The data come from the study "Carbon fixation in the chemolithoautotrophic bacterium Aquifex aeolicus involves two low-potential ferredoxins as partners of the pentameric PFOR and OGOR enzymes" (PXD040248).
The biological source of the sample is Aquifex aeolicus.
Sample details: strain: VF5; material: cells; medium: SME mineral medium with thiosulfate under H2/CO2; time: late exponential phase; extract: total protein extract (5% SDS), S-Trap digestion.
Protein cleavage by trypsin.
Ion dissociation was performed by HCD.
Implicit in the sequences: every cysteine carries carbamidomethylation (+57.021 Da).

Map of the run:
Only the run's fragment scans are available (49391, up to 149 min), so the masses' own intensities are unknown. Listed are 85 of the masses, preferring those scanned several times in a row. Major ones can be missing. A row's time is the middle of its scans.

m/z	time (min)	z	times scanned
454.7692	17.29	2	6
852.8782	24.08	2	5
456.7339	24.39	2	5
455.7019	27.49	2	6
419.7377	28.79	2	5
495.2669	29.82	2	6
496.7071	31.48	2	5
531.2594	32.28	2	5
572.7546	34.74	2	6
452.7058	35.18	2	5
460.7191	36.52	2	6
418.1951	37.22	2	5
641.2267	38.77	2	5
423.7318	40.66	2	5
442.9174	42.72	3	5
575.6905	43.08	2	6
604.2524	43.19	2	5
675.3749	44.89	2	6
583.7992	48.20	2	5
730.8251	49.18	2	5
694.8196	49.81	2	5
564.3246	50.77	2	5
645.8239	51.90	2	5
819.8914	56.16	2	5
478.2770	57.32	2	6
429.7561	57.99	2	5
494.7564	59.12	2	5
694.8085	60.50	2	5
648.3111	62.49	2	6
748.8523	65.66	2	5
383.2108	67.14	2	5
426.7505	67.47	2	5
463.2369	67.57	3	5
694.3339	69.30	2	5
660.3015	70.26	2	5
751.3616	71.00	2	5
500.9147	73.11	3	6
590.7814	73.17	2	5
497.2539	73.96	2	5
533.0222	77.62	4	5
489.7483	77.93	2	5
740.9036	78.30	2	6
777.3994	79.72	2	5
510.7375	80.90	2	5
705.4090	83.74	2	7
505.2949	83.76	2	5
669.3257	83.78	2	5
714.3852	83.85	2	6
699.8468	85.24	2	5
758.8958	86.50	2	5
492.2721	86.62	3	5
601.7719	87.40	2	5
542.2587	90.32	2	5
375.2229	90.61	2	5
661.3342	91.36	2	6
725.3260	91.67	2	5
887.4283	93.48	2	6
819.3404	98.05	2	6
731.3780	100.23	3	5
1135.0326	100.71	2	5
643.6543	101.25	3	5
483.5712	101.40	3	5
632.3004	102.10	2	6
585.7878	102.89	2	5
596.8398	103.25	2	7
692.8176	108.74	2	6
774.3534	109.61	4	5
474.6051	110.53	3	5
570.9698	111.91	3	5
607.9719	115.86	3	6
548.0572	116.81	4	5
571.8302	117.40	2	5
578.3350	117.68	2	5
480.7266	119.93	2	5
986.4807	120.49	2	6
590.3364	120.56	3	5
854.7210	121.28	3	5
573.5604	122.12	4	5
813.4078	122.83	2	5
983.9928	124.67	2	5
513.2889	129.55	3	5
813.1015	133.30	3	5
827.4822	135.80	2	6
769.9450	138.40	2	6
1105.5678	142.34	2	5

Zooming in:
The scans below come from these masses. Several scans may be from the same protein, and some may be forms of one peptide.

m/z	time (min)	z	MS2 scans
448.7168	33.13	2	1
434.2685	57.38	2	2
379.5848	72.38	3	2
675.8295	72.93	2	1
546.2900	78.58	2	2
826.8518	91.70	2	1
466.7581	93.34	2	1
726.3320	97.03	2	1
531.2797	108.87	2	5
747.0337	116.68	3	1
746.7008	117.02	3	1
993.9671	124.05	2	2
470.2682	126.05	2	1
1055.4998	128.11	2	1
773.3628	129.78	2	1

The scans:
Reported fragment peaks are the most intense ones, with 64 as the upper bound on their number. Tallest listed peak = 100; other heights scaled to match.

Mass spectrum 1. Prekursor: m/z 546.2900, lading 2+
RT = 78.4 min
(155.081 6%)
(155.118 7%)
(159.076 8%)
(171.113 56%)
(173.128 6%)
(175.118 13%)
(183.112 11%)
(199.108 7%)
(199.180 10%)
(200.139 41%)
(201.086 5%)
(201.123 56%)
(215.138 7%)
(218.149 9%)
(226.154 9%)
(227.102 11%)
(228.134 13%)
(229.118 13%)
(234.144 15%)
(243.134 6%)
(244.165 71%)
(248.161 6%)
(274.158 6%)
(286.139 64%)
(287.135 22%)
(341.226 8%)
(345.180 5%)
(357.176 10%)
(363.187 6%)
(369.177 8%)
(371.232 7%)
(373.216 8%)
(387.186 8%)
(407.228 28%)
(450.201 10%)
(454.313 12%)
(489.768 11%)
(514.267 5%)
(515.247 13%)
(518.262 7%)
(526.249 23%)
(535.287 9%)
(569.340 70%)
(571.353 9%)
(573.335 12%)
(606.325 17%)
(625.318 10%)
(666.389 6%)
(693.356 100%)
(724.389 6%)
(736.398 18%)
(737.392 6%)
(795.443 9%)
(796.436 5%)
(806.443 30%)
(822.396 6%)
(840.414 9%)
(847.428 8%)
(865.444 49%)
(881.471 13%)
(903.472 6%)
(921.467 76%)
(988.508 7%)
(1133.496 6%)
Explained peaks: {"244.165": "y(2)", "407.228": "y(3)", "535.287": "y(4)", "606.325": "y(5)", "693.356": "y(6)", "806.443": "y(7)", "921.467": "y(8)", "171.113": "b(2)", "286.139": "b(3)", "226.154": "y(2)-H2O", "518.262": "y(4)-NH3", "159.076": "int SA", "173.128": "int IS-CO", "183.112": "int IS-H2O", "201.123": "int IS", "229.118": "int ID", "287.135": "int SAQ", "387.186": "int DISA", "450.201": "int SAQY"}
First choice: GIDISAQYPK
How sure: near certain

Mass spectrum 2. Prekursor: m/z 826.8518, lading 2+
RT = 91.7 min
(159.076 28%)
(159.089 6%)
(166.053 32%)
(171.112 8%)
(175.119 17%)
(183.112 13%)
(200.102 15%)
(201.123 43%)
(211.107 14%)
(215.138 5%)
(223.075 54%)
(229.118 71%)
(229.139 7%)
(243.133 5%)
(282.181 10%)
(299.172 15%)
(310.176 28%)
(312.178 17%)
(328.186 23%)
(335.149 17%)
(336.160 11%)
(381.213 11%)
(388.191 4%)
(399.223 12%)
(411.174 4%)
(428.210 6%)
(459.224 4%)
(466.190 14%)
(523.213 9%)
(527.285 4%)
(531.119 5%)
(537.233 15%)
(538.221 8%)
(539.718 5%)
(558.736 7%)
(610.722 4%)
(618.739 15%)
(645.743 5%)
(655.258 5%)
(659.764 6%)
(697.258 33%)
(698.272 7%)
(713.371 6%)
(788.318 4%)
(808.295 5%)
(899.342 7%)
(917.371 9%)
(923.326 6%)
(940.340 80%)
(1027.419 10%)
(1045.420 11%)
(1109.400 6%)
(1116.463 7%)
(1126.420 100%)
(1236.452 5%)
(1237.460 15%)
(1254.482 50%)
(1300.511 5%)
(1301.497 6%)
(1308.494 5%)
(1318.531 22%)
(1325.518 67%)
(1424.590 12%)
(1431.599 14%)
Explained peaks: {"175.119": "y(1)", "335.149": "y(2)", "466.190": "y(3)", "537.233": "y(4)", "697.258": "y(5)", "940.340": "y(7)", "1126.420": "y(8)", "1254.482": "y(9)", "1325.518": "y(10)", "1424.590": "y(11)", "229.118": "b(2)", "328.186": "b(3)", "399.223": "b(4)", "527.285": "b(5)", "808.295": "y(6)-H2O", "923.326": "y(7)-NH3", "1109.400": "y(8)-NH3", "1237.460": "y(9)-NH3", "618.739": "y(9)-H2O^2+", "1308.494": "y(10)-NH3", "211.107": "b(2)-H2O", "310.176": "b(3)-H2O", "381.213": "b(4)-H2O", "201.123": "a(2)", "171.112": "int VA", "200.102": "int AQ", "299.172": "int VAQ", "159.089": "immonium W"}
First choice: EVVAQWNECAMCR
How sure: near certain
Probable co-eluting peptide: EGHTFTDEQASDLGM(ox), 2+, precursor 827.34. Ions: y(1) 166.053, y(2) 223.075, y(3) 336.160, y(5) 538.221, b(7) 788.318, b(9) 1045.420, b(10) 1116.463, b(13) 1431.599

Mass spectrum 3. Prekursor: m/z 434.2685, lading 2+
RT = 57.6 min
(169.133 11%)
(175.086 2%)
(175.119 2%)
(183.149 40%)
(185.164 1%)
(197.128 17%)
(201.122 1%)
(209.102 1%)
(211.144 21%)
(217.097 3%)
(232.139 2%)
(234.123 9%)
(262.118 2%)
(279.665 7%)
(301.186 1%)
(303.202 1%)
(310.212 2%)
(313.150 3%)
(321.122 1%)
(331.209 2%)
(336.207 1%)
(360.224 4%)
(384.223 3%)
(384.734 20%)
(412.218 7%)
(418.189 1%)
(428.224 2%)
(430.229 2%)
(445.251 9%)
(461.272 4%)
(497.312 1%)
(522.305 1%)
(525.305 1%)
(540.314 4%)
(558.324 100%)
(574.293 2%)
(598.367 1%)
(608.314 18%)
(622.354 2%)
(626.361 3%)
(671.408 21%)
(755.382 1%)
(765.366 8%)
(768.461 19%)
Explained peaks: {"303.202": "y(3)", "360.224": "y(4)", "461.272": "y(5)", "558.324": "y(6)", "279.665": "y(6)^2+", "671.408": "y(7)", "336.207": "y(7)^2+", "768.461": "y(8)", "384.734": "y(8)^2+", "197.128": "b(2)", "310.212": "b(3)", "622.354": "b(7)", "540.314": "y(6)-H2O", "169.133": "a(2)", "183.149": "int PL-CO", "211.144": "int PL", "313.150": "int PTGG", "412.218": "int PTGGV"}
First choice: VPLPTGGVK
How sure: near certain

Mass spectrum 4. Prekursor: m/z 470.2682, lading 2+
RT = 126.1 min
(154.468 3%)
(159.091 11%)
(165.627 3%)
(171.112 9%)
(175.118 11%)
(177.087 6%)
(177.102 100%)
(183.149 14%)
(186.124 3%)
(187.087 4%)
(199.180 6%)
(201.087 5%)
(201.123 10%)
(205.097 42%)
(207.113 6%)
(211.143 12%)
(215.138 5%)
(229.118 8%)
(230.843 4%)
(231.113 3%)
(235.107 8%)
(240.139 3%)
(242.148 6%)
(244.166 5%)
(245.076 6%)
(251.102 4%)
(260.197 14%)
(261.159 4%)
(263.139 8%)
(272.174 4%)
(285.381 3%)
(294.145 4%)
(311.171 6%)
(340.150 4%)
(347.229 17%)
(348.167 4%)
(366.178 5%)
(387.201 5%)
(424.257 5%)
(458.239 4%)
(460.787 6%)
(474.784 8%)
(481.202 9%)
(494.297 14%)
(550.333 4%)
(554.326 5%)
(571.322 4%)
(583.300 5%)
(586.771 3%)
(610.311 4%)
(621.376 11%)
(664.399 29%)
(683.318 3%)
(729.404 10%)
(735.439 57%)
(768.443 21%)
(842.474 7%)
Explained peaks: {"260.197": "y(2)", "347.229": "y(3)", "494.297": "y(4)", "664.399": "y(6)", "735.439": "y(7)", "205.097": "b(2)", "187.087": "b(2)-H2O", "177.102": "a(2)", "171.112": "int GL", "201.123": "int SI", "207.113": "int FS-CO", "235.107": "int FS", "242.148": "int AGL", "261.159": "int LF"}
First choice: GFAGLFSIK
How sure: near certain

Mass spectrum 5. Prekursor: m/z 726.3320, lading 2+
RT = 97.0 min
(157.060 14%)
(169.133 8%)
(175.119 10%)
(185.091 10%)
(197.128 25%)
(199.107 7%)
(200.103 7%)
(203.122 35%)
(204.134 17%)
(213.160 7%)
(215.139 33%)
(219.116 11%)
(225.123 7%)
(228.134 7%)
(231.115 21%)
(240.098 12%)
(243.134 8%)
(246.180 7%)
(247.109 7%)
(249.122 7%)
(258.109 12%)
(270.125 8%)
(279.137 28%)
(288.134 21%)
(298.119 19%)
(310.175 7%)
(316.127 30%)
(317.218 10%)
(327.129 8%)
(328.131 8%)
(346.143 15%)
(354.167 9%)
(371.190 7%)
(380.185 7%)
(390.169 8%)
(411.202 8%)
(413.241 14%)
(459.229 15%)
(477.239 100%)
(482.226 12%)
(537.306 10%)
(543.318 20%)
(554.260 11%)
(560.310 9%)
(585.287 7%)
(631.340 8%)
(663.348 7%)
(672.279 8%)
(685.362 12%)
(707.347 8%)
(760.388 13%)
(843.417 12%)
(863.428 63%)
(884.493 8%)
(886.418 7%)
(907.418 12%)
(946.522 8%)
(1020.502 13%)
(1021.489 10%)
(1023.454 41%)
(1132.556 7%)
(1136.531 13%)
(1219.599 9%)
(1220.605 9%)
Explained peaks: {"310.175": "y(2)", "537.306": "y(4)", "863.428": "y(7)", "1023.454": "y(8)", "1136.531": "y(9)", "316.127": "b(2)", "298.119": "b(2)-H2O", "411.202": "b(3)-H2O", "288.134": "a(2)", "327.129": "int PND"}
First choice: EWICPNDVQYK
How sure: near certain

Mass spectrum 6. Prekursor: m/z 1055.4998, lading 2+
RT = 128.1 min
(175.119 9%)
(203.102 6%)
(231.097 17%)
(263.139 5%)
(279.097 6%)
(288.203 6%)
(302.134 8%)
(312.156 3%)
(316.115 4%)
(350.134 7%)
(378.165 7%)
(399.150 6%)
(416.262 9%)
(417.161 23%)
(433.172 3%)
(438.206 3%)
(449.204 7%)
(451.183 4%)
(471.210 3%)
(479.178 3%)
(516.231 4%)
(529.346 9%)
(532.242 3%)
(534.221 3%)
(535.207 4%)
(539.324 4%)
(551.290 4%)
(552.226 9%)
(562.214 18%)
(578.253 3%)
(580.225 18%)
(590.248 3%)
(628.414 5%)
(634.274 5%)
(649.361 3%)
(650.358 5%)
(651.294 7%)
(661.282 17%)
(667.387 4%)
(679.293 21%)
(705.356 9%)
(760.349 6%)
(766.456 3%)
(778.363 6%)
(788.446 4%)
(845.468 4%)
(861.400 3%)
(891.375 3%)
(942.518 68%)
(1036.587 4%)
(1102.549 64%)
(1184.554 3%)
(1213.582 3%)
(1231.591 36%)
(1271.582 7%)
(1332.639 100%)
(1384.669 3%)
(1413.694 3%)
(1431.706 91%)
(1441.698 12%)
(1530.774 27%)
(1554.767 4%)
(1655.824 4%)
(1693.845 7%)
Explained peaks: {"175.119": "y(1)", "288.203": "y(2)", "416.262": "y(3)", "529.346": "y(4)", "628.414": "y(5)", "788.446": "y(6)", "845.468": "y(7)", "942.518": "y(8)", "1102.549": "y(9)", "1231.591": "y(10)", "1332.639": "y(11)", "1431.706": "y(12)", "1530.774": "y(13)", "1693.845": "y(14)", "231.097": "b(2)", "302.134": "b(3)", "417.161": "b(4)", "580.225": "b(5)", "679.293": "b(6)", "778.363": "b(7)", "1213.582": "y(10)-H2O", "1413.694": "y(12)-H2O", "399.150": "b(4)-H2O", "562.214": "b(5)-H2O", "661.282": "b(6)-H2O", "760.349": "b(7)-H2O", "861.400": "b(8)-H2O", "203.102": "a(2)", "552.226": "a(5)", "651.294": "a(6)", "263.139": "int YV", "279.097": "int DY", "316.115": "int EAD", "350.134": "int ADY", "378.165": "int DYV", "449.204": "int ADYV", "479.178": "int EADY"}
First choice: TEADYVVTECPGCVLQLR
How sure: near certain
Probable co-eluting peptide: KDVLTIGLSYTSQPFGEGAK, 2+, precursor 1056.05. Ions: y(7) 705.356, y(11) 1184.554, y(12) 1271.582, y(13) 1384.669, y(14) 1441.698, y(16) 1655.824

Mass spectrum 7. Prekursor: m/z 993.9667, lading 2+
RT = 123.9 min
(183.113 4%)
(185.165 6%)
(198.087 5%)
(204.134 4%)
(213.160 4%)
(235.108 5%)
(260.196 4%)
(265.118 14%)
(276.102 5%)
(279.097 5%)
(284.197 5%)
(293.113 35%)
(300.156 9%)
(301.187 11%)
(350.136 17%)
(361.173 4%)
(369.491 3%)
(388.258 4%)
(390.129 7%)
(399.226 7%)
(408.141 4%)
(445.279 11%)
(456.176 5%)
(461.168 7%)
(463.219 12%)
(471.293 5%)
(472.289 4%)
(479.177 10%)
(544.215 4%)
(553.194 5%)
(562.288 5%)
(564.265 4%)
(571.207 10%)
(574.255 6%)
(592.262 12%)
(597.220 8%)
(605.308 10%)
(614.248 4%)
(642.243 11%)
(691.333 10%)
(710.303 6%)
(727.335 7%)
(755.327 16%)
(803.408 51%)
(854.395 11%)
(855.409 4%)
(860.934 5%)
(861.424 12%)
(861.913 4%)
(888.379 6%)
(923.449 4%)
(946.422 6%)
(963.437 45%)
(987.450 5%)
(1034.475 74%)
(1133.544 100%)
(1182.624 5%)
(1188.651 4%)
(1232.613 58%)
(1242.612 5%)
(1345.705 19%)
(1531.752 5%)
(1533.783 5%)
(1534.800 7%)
Explained peaks: {"260.196": "y(2)", "388.258": "y(4)", "445.279": "y(5)", "605.308": "y(6)", "803.408": "y(8)", "963.437": "y(9)", "1034.475": "y(10)", "1133.544": "y(11)", "1232.613": "y(12)", "1345.705": "y(13)", "1531.752": "y(15)", "293.113": "b(2)", "456.176": "b(3)", "571.207": "b(4)", "642.243": "b(5)", "755.327": "b(6)", "854.395": "b(7)", "946.422": "y(9)-NH3", "553.194": "b(4)-H2O", "265.118": "a(2)", "614.248": "a(5)", "727.335": "a(6)", "185.165": "int LV-CO", "213.160": "int LV", "279.097": "int YD", "284.197": "int ALV", "300.156": "int DAL", "350.136": "int YDA", "390.129": "int EYD-H2O", "399.226": "int DALV", "408.141": "int EYD", "463.219": "int YDAL", "479.177": "int EYDA", "544.215": "int PTCGGA"}
First choice: YEYDALVVACPTCGGALK
How sure: near certain

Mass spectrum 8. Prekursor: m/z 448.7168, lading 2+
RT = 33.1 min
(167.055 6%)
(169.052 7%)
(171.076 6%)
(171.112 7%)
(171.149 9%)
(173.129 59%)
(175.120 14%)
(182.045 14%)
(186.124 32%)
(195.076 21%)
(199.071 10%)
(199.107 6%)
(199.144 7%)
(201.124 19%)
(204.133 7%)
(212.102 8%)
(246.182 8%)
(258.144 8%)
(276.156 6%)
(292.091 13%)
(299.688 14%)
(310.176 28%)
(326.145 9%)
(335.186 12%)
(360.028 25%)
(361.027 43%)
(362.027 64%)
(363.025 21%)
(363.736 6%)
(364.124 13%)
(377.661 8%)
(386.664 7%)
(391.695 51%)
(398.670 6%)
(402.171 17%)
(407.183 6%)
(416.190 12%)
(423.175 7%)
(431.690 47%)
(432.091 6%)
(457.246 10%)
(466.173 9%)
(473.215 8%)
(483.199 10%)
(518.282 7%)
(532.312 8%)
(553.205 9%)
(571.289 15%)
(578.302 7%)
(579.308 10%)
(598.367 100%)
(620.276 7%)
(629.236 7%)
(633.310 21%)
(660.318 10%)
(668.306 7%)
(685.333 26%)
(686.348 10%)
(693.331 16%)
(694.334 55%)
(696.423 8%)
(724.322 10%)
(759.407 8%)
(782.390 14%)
Explained peaks: {"310.176": "y(2)", "457.246": "y(3)", "571.289": "y(4)", "685.333": "y(5)", "782.390": "y(6)", "391.695": "y(6)^2+", "212.102": "b(2)", "326.145": "b(3)", "668.306": "y(5)-NH3", "195.076": "b(2)-NH3"}
First choice: NPNNFYK
How sure: near certain

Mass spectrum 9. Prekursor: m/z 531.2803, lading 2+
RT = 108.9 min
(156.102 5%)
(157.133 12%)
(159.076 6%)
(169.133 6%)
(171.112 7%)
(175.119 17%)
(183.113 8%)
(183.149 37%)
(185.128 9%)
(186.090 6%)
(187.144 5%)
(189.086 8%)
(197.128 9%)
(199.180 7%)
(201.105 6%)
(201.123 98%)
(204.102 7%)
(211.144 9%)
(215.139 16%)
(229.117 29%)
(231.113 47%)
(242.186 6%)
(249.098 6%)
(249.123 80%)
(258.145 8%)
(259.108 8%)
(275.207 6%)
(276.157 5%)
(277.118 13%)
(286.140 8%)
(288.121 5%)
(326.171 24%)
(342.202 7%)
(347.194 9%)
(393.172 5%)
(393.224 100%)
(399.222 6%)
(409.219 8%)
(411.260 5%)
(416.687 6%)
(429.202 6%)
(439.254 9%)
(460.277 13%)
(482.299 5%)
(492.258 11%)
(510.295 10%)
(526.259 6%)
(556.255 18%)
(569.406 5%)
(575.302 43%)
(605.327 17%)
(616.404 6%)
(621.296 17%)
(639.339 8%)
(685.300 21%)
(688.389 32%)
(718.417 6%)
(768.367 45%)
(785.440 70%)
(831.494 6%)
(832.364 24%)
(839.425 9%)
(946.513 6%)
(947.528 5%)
Explained peaks: {"276.157": "y(2)", "347.194": "y(3)", "460.277": "y(4)", "575.302": "y(5)", "688.389": "y(6)", "785.440": "y(7)", "393.224": "y(7)^2+", "277.118": "b(2)", "258.145": "y(2)-H2O", "259.108": "b(2)-H2O", "249.123": "a(2)", "326.171": "int PID", "342.202": "int IDL", "429.202": "int DLAE", "439.254": "int PIDL", "510.295": "int PIDLA", "639.339": "int PIDLAE"}
First choice: EFPIDLAEK
How sure: near certain

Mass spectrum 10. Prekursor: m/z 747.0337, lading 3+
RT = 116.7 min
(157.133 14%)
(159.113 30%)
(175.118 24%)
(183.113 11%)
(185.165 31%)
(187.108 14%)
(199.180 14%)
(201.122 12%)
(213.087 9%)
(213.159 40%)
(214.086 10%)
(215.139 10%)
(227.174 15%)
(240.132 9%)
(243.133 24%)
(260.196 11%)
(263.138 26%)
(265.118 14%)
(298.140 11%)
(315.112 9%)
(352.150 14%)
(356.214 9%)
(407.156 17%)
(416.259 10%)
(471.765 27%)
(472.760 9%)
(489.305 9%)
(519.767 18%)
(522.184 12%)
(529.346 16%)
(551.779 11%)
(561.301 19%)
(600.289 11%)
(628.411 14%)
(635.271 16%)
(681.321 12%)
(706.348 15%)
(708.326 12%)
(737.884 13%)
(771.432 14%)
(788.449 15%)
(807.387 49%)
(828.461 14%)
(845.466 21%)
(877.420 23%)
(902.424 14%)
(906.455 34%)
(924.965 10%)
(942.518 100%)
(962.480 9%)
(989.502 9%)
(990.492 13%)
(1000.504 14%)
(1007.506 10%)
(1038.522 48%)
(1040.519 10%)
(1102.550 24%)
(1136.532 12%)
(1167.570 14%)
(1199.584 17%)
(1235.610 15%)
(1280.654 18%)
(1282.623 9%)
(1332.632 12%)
Explained peaks: {"175.118": "y(1)", "416.259": "y(3)", "529.346": "y(4)", "628.411": "y(5)", "788.449": "y(6)", "845.466": "y(7)", "942.518": "y(8)", "471.765": "y(8)^2+", "1102.550": "y(9)", "551.779": "y(9)^2+", "1332.632": "y(11)", "708.326": "b(6)", "807.387": "b(7)", "906.455": "b(8)", "1007.506": "b(9)", "1136.532": "b(10)", "989.502": "b(9)-H2O", "315.112": "int CPG"}
First choice: KTEADYVVTECPGCVLQLR at M+1
How sure: near certain

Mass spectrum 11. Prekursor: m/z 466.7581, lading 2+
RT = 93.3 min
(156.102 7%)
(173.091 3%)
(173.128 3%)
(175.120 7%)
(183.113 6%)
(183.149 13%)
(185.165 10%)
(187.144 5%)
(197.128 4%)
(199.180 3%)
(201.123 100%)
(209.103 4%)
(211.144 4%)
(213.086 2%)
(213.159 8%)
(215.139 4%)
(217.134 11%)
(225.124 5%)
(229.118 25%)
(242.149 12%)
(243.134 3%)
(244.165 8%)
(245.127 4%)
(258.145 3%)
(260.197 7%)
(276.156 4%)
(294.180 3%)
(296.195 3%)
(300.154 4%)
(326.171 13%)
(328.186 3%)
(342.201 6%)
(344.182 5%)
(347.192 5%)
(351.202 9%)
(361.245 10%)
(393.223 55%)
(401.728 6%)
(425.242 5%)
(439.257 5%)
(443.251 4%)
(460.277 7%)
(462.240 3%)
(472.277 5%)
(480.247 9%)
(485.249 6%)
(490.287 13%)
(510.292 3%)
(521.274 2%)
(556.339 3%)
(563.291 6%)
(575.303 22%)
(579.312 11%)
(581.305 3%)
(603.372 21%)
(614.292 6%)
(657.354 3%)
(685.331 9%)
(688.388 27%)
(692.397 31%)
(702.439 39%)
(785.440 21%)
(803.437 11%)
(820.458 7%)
Relative to scan 9, this peptide measures about 129.04 Da lighter. Shared peaks include that scan's y(2), y(3), y(4), y(5), y(6), y(7) and y(7)^2+.
Explained peaks: {"276.156": "y(2)", "347.192": "y(3)", "460.277": "y(4)", "575.303": "y(5)", "688.388": "y(6)", "785.440": "y(7)", "393.223": "y(7)^2+", "245.127": "b(2)", "657.354": "b(6)", "258.145": "y(2)-H2O", "443.251": "y(4)-NH3", "217.134": "a(2)", "300.154": "int DLA", "326.171": "int PID", "342.201": "int IDL", "439.257": "int PIDL", "510.292": "int PIDLA"}
First choice: FPIDLAEK
How sure: near certain

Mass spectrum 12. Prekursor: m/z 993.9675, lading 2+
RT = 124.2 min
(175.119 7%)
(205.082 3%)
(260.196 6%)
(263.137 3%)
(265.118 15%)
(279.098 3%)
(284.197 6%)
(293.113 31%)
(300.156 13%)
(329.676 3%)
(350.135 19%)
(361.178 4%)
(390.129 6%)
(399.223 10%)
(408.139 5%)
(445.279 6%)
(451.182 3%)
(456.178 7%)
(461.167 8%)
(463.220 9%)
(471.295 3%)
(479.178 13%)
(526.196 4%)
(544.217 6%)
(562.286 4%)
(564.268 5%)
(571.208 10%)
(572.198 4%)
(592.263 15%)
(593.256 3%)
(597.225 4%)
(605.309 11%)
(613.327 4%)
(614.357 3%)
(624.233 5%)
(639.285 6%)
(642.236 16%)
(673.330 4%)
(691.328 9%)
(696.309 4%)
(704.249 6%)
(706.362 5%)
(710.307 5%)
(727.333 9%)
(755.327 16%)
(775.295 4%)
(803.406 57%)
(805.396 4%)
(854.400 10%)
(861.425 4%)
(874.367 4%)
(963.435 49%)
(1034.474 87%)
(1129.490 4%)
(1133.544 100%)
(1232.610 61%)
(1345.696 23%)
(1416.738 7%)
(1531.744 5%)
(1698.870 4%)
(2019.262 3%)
Same precursor as scan 7 and at about the same time. Recurring here: that scan's y(6), y(8), y(9), y(10), y(11), y(12), y(13) and y(15).
Explained peaks: {"260.196": "y(2)", "445.279": "y(5)", "605.309": "y(6)", "706.362": "y(7)", "803.406": "y(8)", "963.435": "y(9)", "1034.474": "y(10)", "1133.544": "y(11)", "1232.610": "y(12)", "1345.696": "y(13)", "1416.738": "y(14)", "1531.744": "y(15)", "293.113": "b(2)", "456.178": "b(3)", "571.208": "b(4)", "642.236": "b(5)", "755.327": "b(6)", "854.400": "b(7)", "624.233": "b(5)-H2O", "265.118": "a(2)", "727.333": "a(6)", "279.098": "int YD", "284.197": "int ALV", "300.156": "int DAL", "350.135": "int YDA", "390.129": "int EYD-H2O", "399.223": "int DALV", "408.139": "int EYD", "463.220": "int YDAL", "479.178": "int EYDA", "544.217": "int PTCGGA"}
First choice: YEYDALVVACPTCGGALK
How sure: near certain

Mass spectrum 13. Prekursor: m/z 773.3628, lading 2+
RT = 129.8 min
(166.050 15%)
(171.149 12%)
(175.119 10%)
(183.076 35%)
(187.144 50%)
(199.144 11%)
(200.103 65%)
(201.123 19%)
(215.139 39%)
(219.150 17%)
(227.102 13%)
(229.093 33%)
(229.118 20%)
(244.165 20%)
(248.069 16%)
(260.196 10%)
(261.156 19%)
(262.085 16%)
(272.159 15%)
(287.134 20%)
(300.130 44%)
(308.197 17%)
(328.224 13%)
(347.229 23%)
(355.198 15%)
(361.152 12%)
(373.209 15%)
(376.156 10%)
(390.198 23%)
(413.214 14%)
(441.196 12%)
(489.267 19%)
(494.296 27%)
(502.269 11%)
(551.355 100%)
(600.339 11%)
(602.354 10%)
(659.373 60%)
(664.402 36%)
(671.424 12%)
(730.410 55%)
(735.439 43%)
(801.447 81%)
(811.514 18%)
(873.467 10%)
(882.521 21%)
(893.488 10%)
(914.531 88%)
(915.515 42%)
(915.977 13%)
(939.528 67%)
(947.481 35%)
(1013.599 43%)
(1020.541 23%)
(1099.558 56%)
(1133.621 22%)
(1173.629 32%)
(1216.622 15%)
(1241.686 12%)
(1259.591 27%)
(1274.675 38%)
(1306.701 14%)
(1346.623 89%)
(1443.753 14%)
Against scan 4, the neutral mass is about 606.19 Da heavier. The peaks in common include scan 4's y(2), y(3), y(4), y(6) and y(7).
Explained peaks: {"260.196": "y(2)", "347.229": "y(3)", "494.296": "y(4)", "664.402": "y(6)", "735.439": "y(7)", "939.528": "y(9)", "1099.558": "y(10)", "1259.591": "y(11)", "1346.623": "y(12)", "200.103": "b(2)", "287.134": "b(3)", "183.076": "b(2)-NH3"}
First choice: AQSCCGFAGLFSIK
How sure: near certain

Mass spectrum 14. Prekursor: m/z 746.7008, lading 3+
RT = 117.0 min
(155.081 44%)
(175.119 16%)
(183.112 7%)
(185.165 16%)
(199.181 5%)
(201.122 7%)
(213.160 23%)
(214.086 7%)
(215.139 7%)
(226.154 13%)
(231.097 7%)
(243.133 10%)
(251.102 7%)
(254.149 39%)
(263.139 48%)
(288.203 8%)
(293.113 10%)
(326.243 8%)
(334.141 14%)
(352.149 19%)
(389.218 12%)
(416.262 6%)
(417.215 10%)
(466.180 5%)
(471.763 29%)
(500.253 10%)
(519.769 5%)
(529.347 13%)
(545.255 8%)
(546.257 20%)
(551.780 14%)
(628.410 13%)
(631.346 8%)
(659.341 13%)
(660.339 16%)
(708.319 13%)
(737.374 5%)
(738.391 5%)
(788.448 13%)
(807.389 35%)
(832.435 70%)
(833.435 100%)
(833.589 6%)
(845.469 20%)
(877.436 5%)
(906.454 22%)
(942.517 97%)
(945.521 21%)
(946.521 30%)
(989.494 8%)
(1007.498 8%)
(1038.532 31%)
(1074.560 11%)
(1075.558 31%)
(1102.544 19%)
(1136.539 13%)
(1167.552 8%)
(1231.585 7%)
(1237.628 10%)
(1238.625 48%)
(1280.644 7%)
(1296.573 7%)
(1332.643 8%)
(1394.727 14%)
Relative to scan 6, the neutral mass is about 128.10 Da heavier. Shared peaks include that scan's y(4), y(5), y(6), y(7), y(8), y(9), y(10) and y(11). Moved by the same mass: that scan's b(4) to 545.255 (b(5) here), b(5) to 708.319 (b(6) here), b(6) to 807.389 (b(7) here), b(7) to 906.454 (b(8) here).
Explained peaks: {"175.119": "y(1)", "288.203": "y(2)", "416.262": "y(3)", "529.347": "y(4)", "628.410": "y(5)", "788.448": "y(6)", "845.469": "y(7)", "942.517": "y(8)", "471.763": "y(8)^2+", "1102.544": "y(9)", "551.780": "y(9)^2+", "1231.585": "y(10)", "1332.643": "y(11)", "545.255": "b(5)", "708.319": "b(6)", "807.389": "b(7)", "906.454": "b(8)", "1007.498": "b(9)", "1136.539": "b(10)", "1296.573": "b(11)", "989.494": "b(9)-H2O"}
First choice: KTEADYVVTECPGCVLQLR
How sure: near certain

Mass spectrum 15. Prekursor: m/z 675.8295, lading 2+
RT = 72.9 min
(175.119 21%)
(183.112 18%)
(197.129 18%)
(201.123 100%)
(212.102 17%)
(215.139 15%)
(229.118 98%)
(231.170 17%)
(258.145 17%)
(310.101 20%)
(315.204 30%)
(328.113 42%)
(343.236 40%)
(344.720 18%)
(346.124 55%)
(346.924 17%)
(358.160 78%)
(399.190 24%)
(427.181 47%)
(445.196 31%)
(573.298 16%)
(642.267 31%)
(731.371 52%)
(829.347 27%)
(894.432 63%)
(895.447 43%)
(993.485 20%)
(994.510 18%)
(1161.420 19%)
Explained peaks: {"315.204": "y(3)", "573.298": "y(6)", "731.371": "y(8)", "894.432": "y(9)", "229.118": "b(2)", "358.160": "b(3)", "201.123": "a(2)", "212.102": "int NP"}
First choice: DLEVYSAGSNPAK
How sure: near certain

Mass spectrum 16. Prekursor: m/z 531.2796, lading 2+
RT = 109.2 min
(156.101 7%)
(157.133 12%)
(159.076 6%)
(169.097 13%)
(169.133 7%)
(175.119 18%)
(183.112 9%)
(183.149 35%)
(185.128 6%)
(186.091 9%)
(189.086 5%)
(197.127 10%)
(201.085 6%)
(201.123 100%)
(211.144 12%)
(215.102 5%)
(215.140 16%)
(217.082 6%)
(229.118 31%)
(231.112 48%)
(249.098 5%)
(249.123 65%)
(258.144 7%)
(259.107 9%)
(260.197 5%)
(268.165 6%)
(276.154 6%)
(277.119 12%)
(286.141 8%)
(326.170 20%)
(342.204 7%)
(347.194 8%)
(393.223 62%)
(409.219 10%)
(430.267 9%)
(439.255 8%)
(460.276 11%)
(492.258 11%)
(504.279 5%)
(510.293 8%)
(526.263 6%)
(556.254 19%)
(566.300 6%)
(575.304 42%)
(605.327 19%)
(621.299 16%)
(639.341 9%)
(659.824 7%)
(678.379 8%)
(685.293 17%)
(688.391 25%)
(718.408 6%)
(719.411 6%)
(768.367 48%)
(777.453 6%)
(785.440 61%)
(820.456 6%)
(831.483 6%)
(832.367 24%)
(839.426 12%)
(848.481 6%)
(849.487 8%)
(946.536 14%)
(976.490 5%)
Same precursor as scan 9 and at about the same time. The peaks in common include scan 9's b(2), y(2), y(3), y(4), y(5), y(6), y(7) and y(7)^2+.
Explained peaks: {"276.154": "y(2)", "347.194": "y(3)", "460.276": "y(4)", "575.304": "y(5)", "688.391": "y(6)", "785.440": "y(7)", "393.223": "y(7)^2+", "277.119": "b(2)", "258.144": "y(2)-H2O", "259.107": "b(2)-H2O", "249.123": "a(2)", "326.170": "int PID", "342.204": "int IDL", "439.255": "int PIDL", "510.293": "int PIDLA"}
First choice: EFPIDLAEK
How sure: near certain

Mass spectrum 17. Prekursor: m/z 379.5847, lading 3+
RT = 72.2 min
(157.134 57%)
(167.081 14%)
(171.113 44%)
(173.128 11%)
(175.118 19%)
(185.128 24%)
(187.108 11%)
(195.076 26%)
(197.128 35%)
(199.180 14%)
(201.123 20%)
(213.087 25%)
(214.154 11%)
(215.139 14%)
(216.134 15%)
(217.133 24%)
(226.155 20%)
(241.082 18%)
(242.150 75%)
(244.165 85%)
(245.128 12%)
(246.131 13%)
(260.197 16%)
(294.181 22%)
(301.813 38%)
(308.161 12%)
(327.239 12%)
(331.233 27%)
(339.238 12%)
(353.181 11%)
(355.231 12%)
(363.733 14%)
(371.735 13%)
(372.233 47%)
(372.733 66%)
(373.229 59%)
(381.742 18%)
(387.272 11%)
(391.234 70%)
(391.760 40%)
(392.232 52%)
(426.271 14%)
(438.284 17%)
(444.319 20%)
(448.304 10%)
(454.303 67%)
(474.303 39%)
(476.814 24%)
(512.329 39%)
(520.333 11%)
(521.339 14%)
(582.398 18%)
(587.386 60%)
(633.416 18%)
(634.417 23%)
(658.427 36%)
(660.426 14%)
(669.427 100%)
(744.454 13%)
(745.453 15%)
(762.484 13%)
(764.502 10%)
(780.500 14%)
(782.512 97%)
Explained peaks: {"244.165": "y(2)", "454.303": "y(4)", "582.398": "y(5)", "669.427": "y(6)", "782.512": "y(7)", "391.760": "y(7)^2+", "448.304": "y(8)^2+", "476.814": "y(9)^2+", "512.329": "y(10)^2+", "185.128": "b(2)", "242.150": "b(3)", "355.231": "b(4)", "780.500": "b(8)", "226.155": "y(2)-H2O", "339.238": "y(3)-H2O", "764.502": "y(7)-H2O", "762.484": "b(8)-H2O", "381.742": "b(8)-H2O^2+", "438.284": "b(9)-H2O^2+", "157.134": "a(2)", "214.154": "a(3)", "327.239": "a(4)", "171.113": "int GI", "173.128": "int LS-CO", "201.123": "int LS", "216.134": "int SK", "426.271": "int LSKP"}
First choice: IAGILSKPLPK
How sure: near certain

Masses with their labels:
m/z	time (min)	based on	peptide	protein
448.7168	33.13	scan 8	NPNNFYK	glpC
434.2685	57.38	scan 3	VPLPTGGVK	glpC
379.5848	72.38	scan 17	IAGILSKPLPK	glpC
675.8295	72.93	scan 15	DLEVYSAGSNPAK	arsC
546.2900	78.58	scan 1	GIDISAQYPK	arsC
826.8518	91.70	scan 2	EVVAQWNECAMCR	glpC
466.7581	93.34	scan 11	FPIDLAEK	glpC
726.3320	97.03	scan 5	EWICPNDVQYK	glpC
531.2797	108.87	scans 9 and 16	EFPIDLAEK	glpC
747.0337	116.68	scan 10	KTEADYVVTECPGCVLQLR at M+1	glpC
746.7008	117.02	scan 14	KTEADYVVTECPGCVLQLR	glpC
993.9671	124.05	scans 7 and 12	YEYDALVVACPTCGGALK	glpC
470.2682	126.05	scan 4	GFAGLFSIK	glpC
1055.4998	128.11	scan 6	TEADYVVTECPGCVLQLR	glpC
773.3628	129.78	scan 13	AQSCCGFAGLFSIK	glpC

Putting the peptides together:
- Scans 1 and 15: 2 peptides of Arsenate reductase (arsC, O66910). These scans cover residues 31-43 and 57-66 of its 144 residues.
- Scans 2, 3, 4, 5, 6, 7, 8, 9, 10, 11, 12, 13, 14, 16 and 17: 12 peptides of Glycolate oxidase iron-sulfur subunit (glpC, O67558). These scans cover residues 7-15, 59-71, 74-84, 125-135, 139-147, 239-256, 301-307, 323-336 and 354-372 of its 395 residues.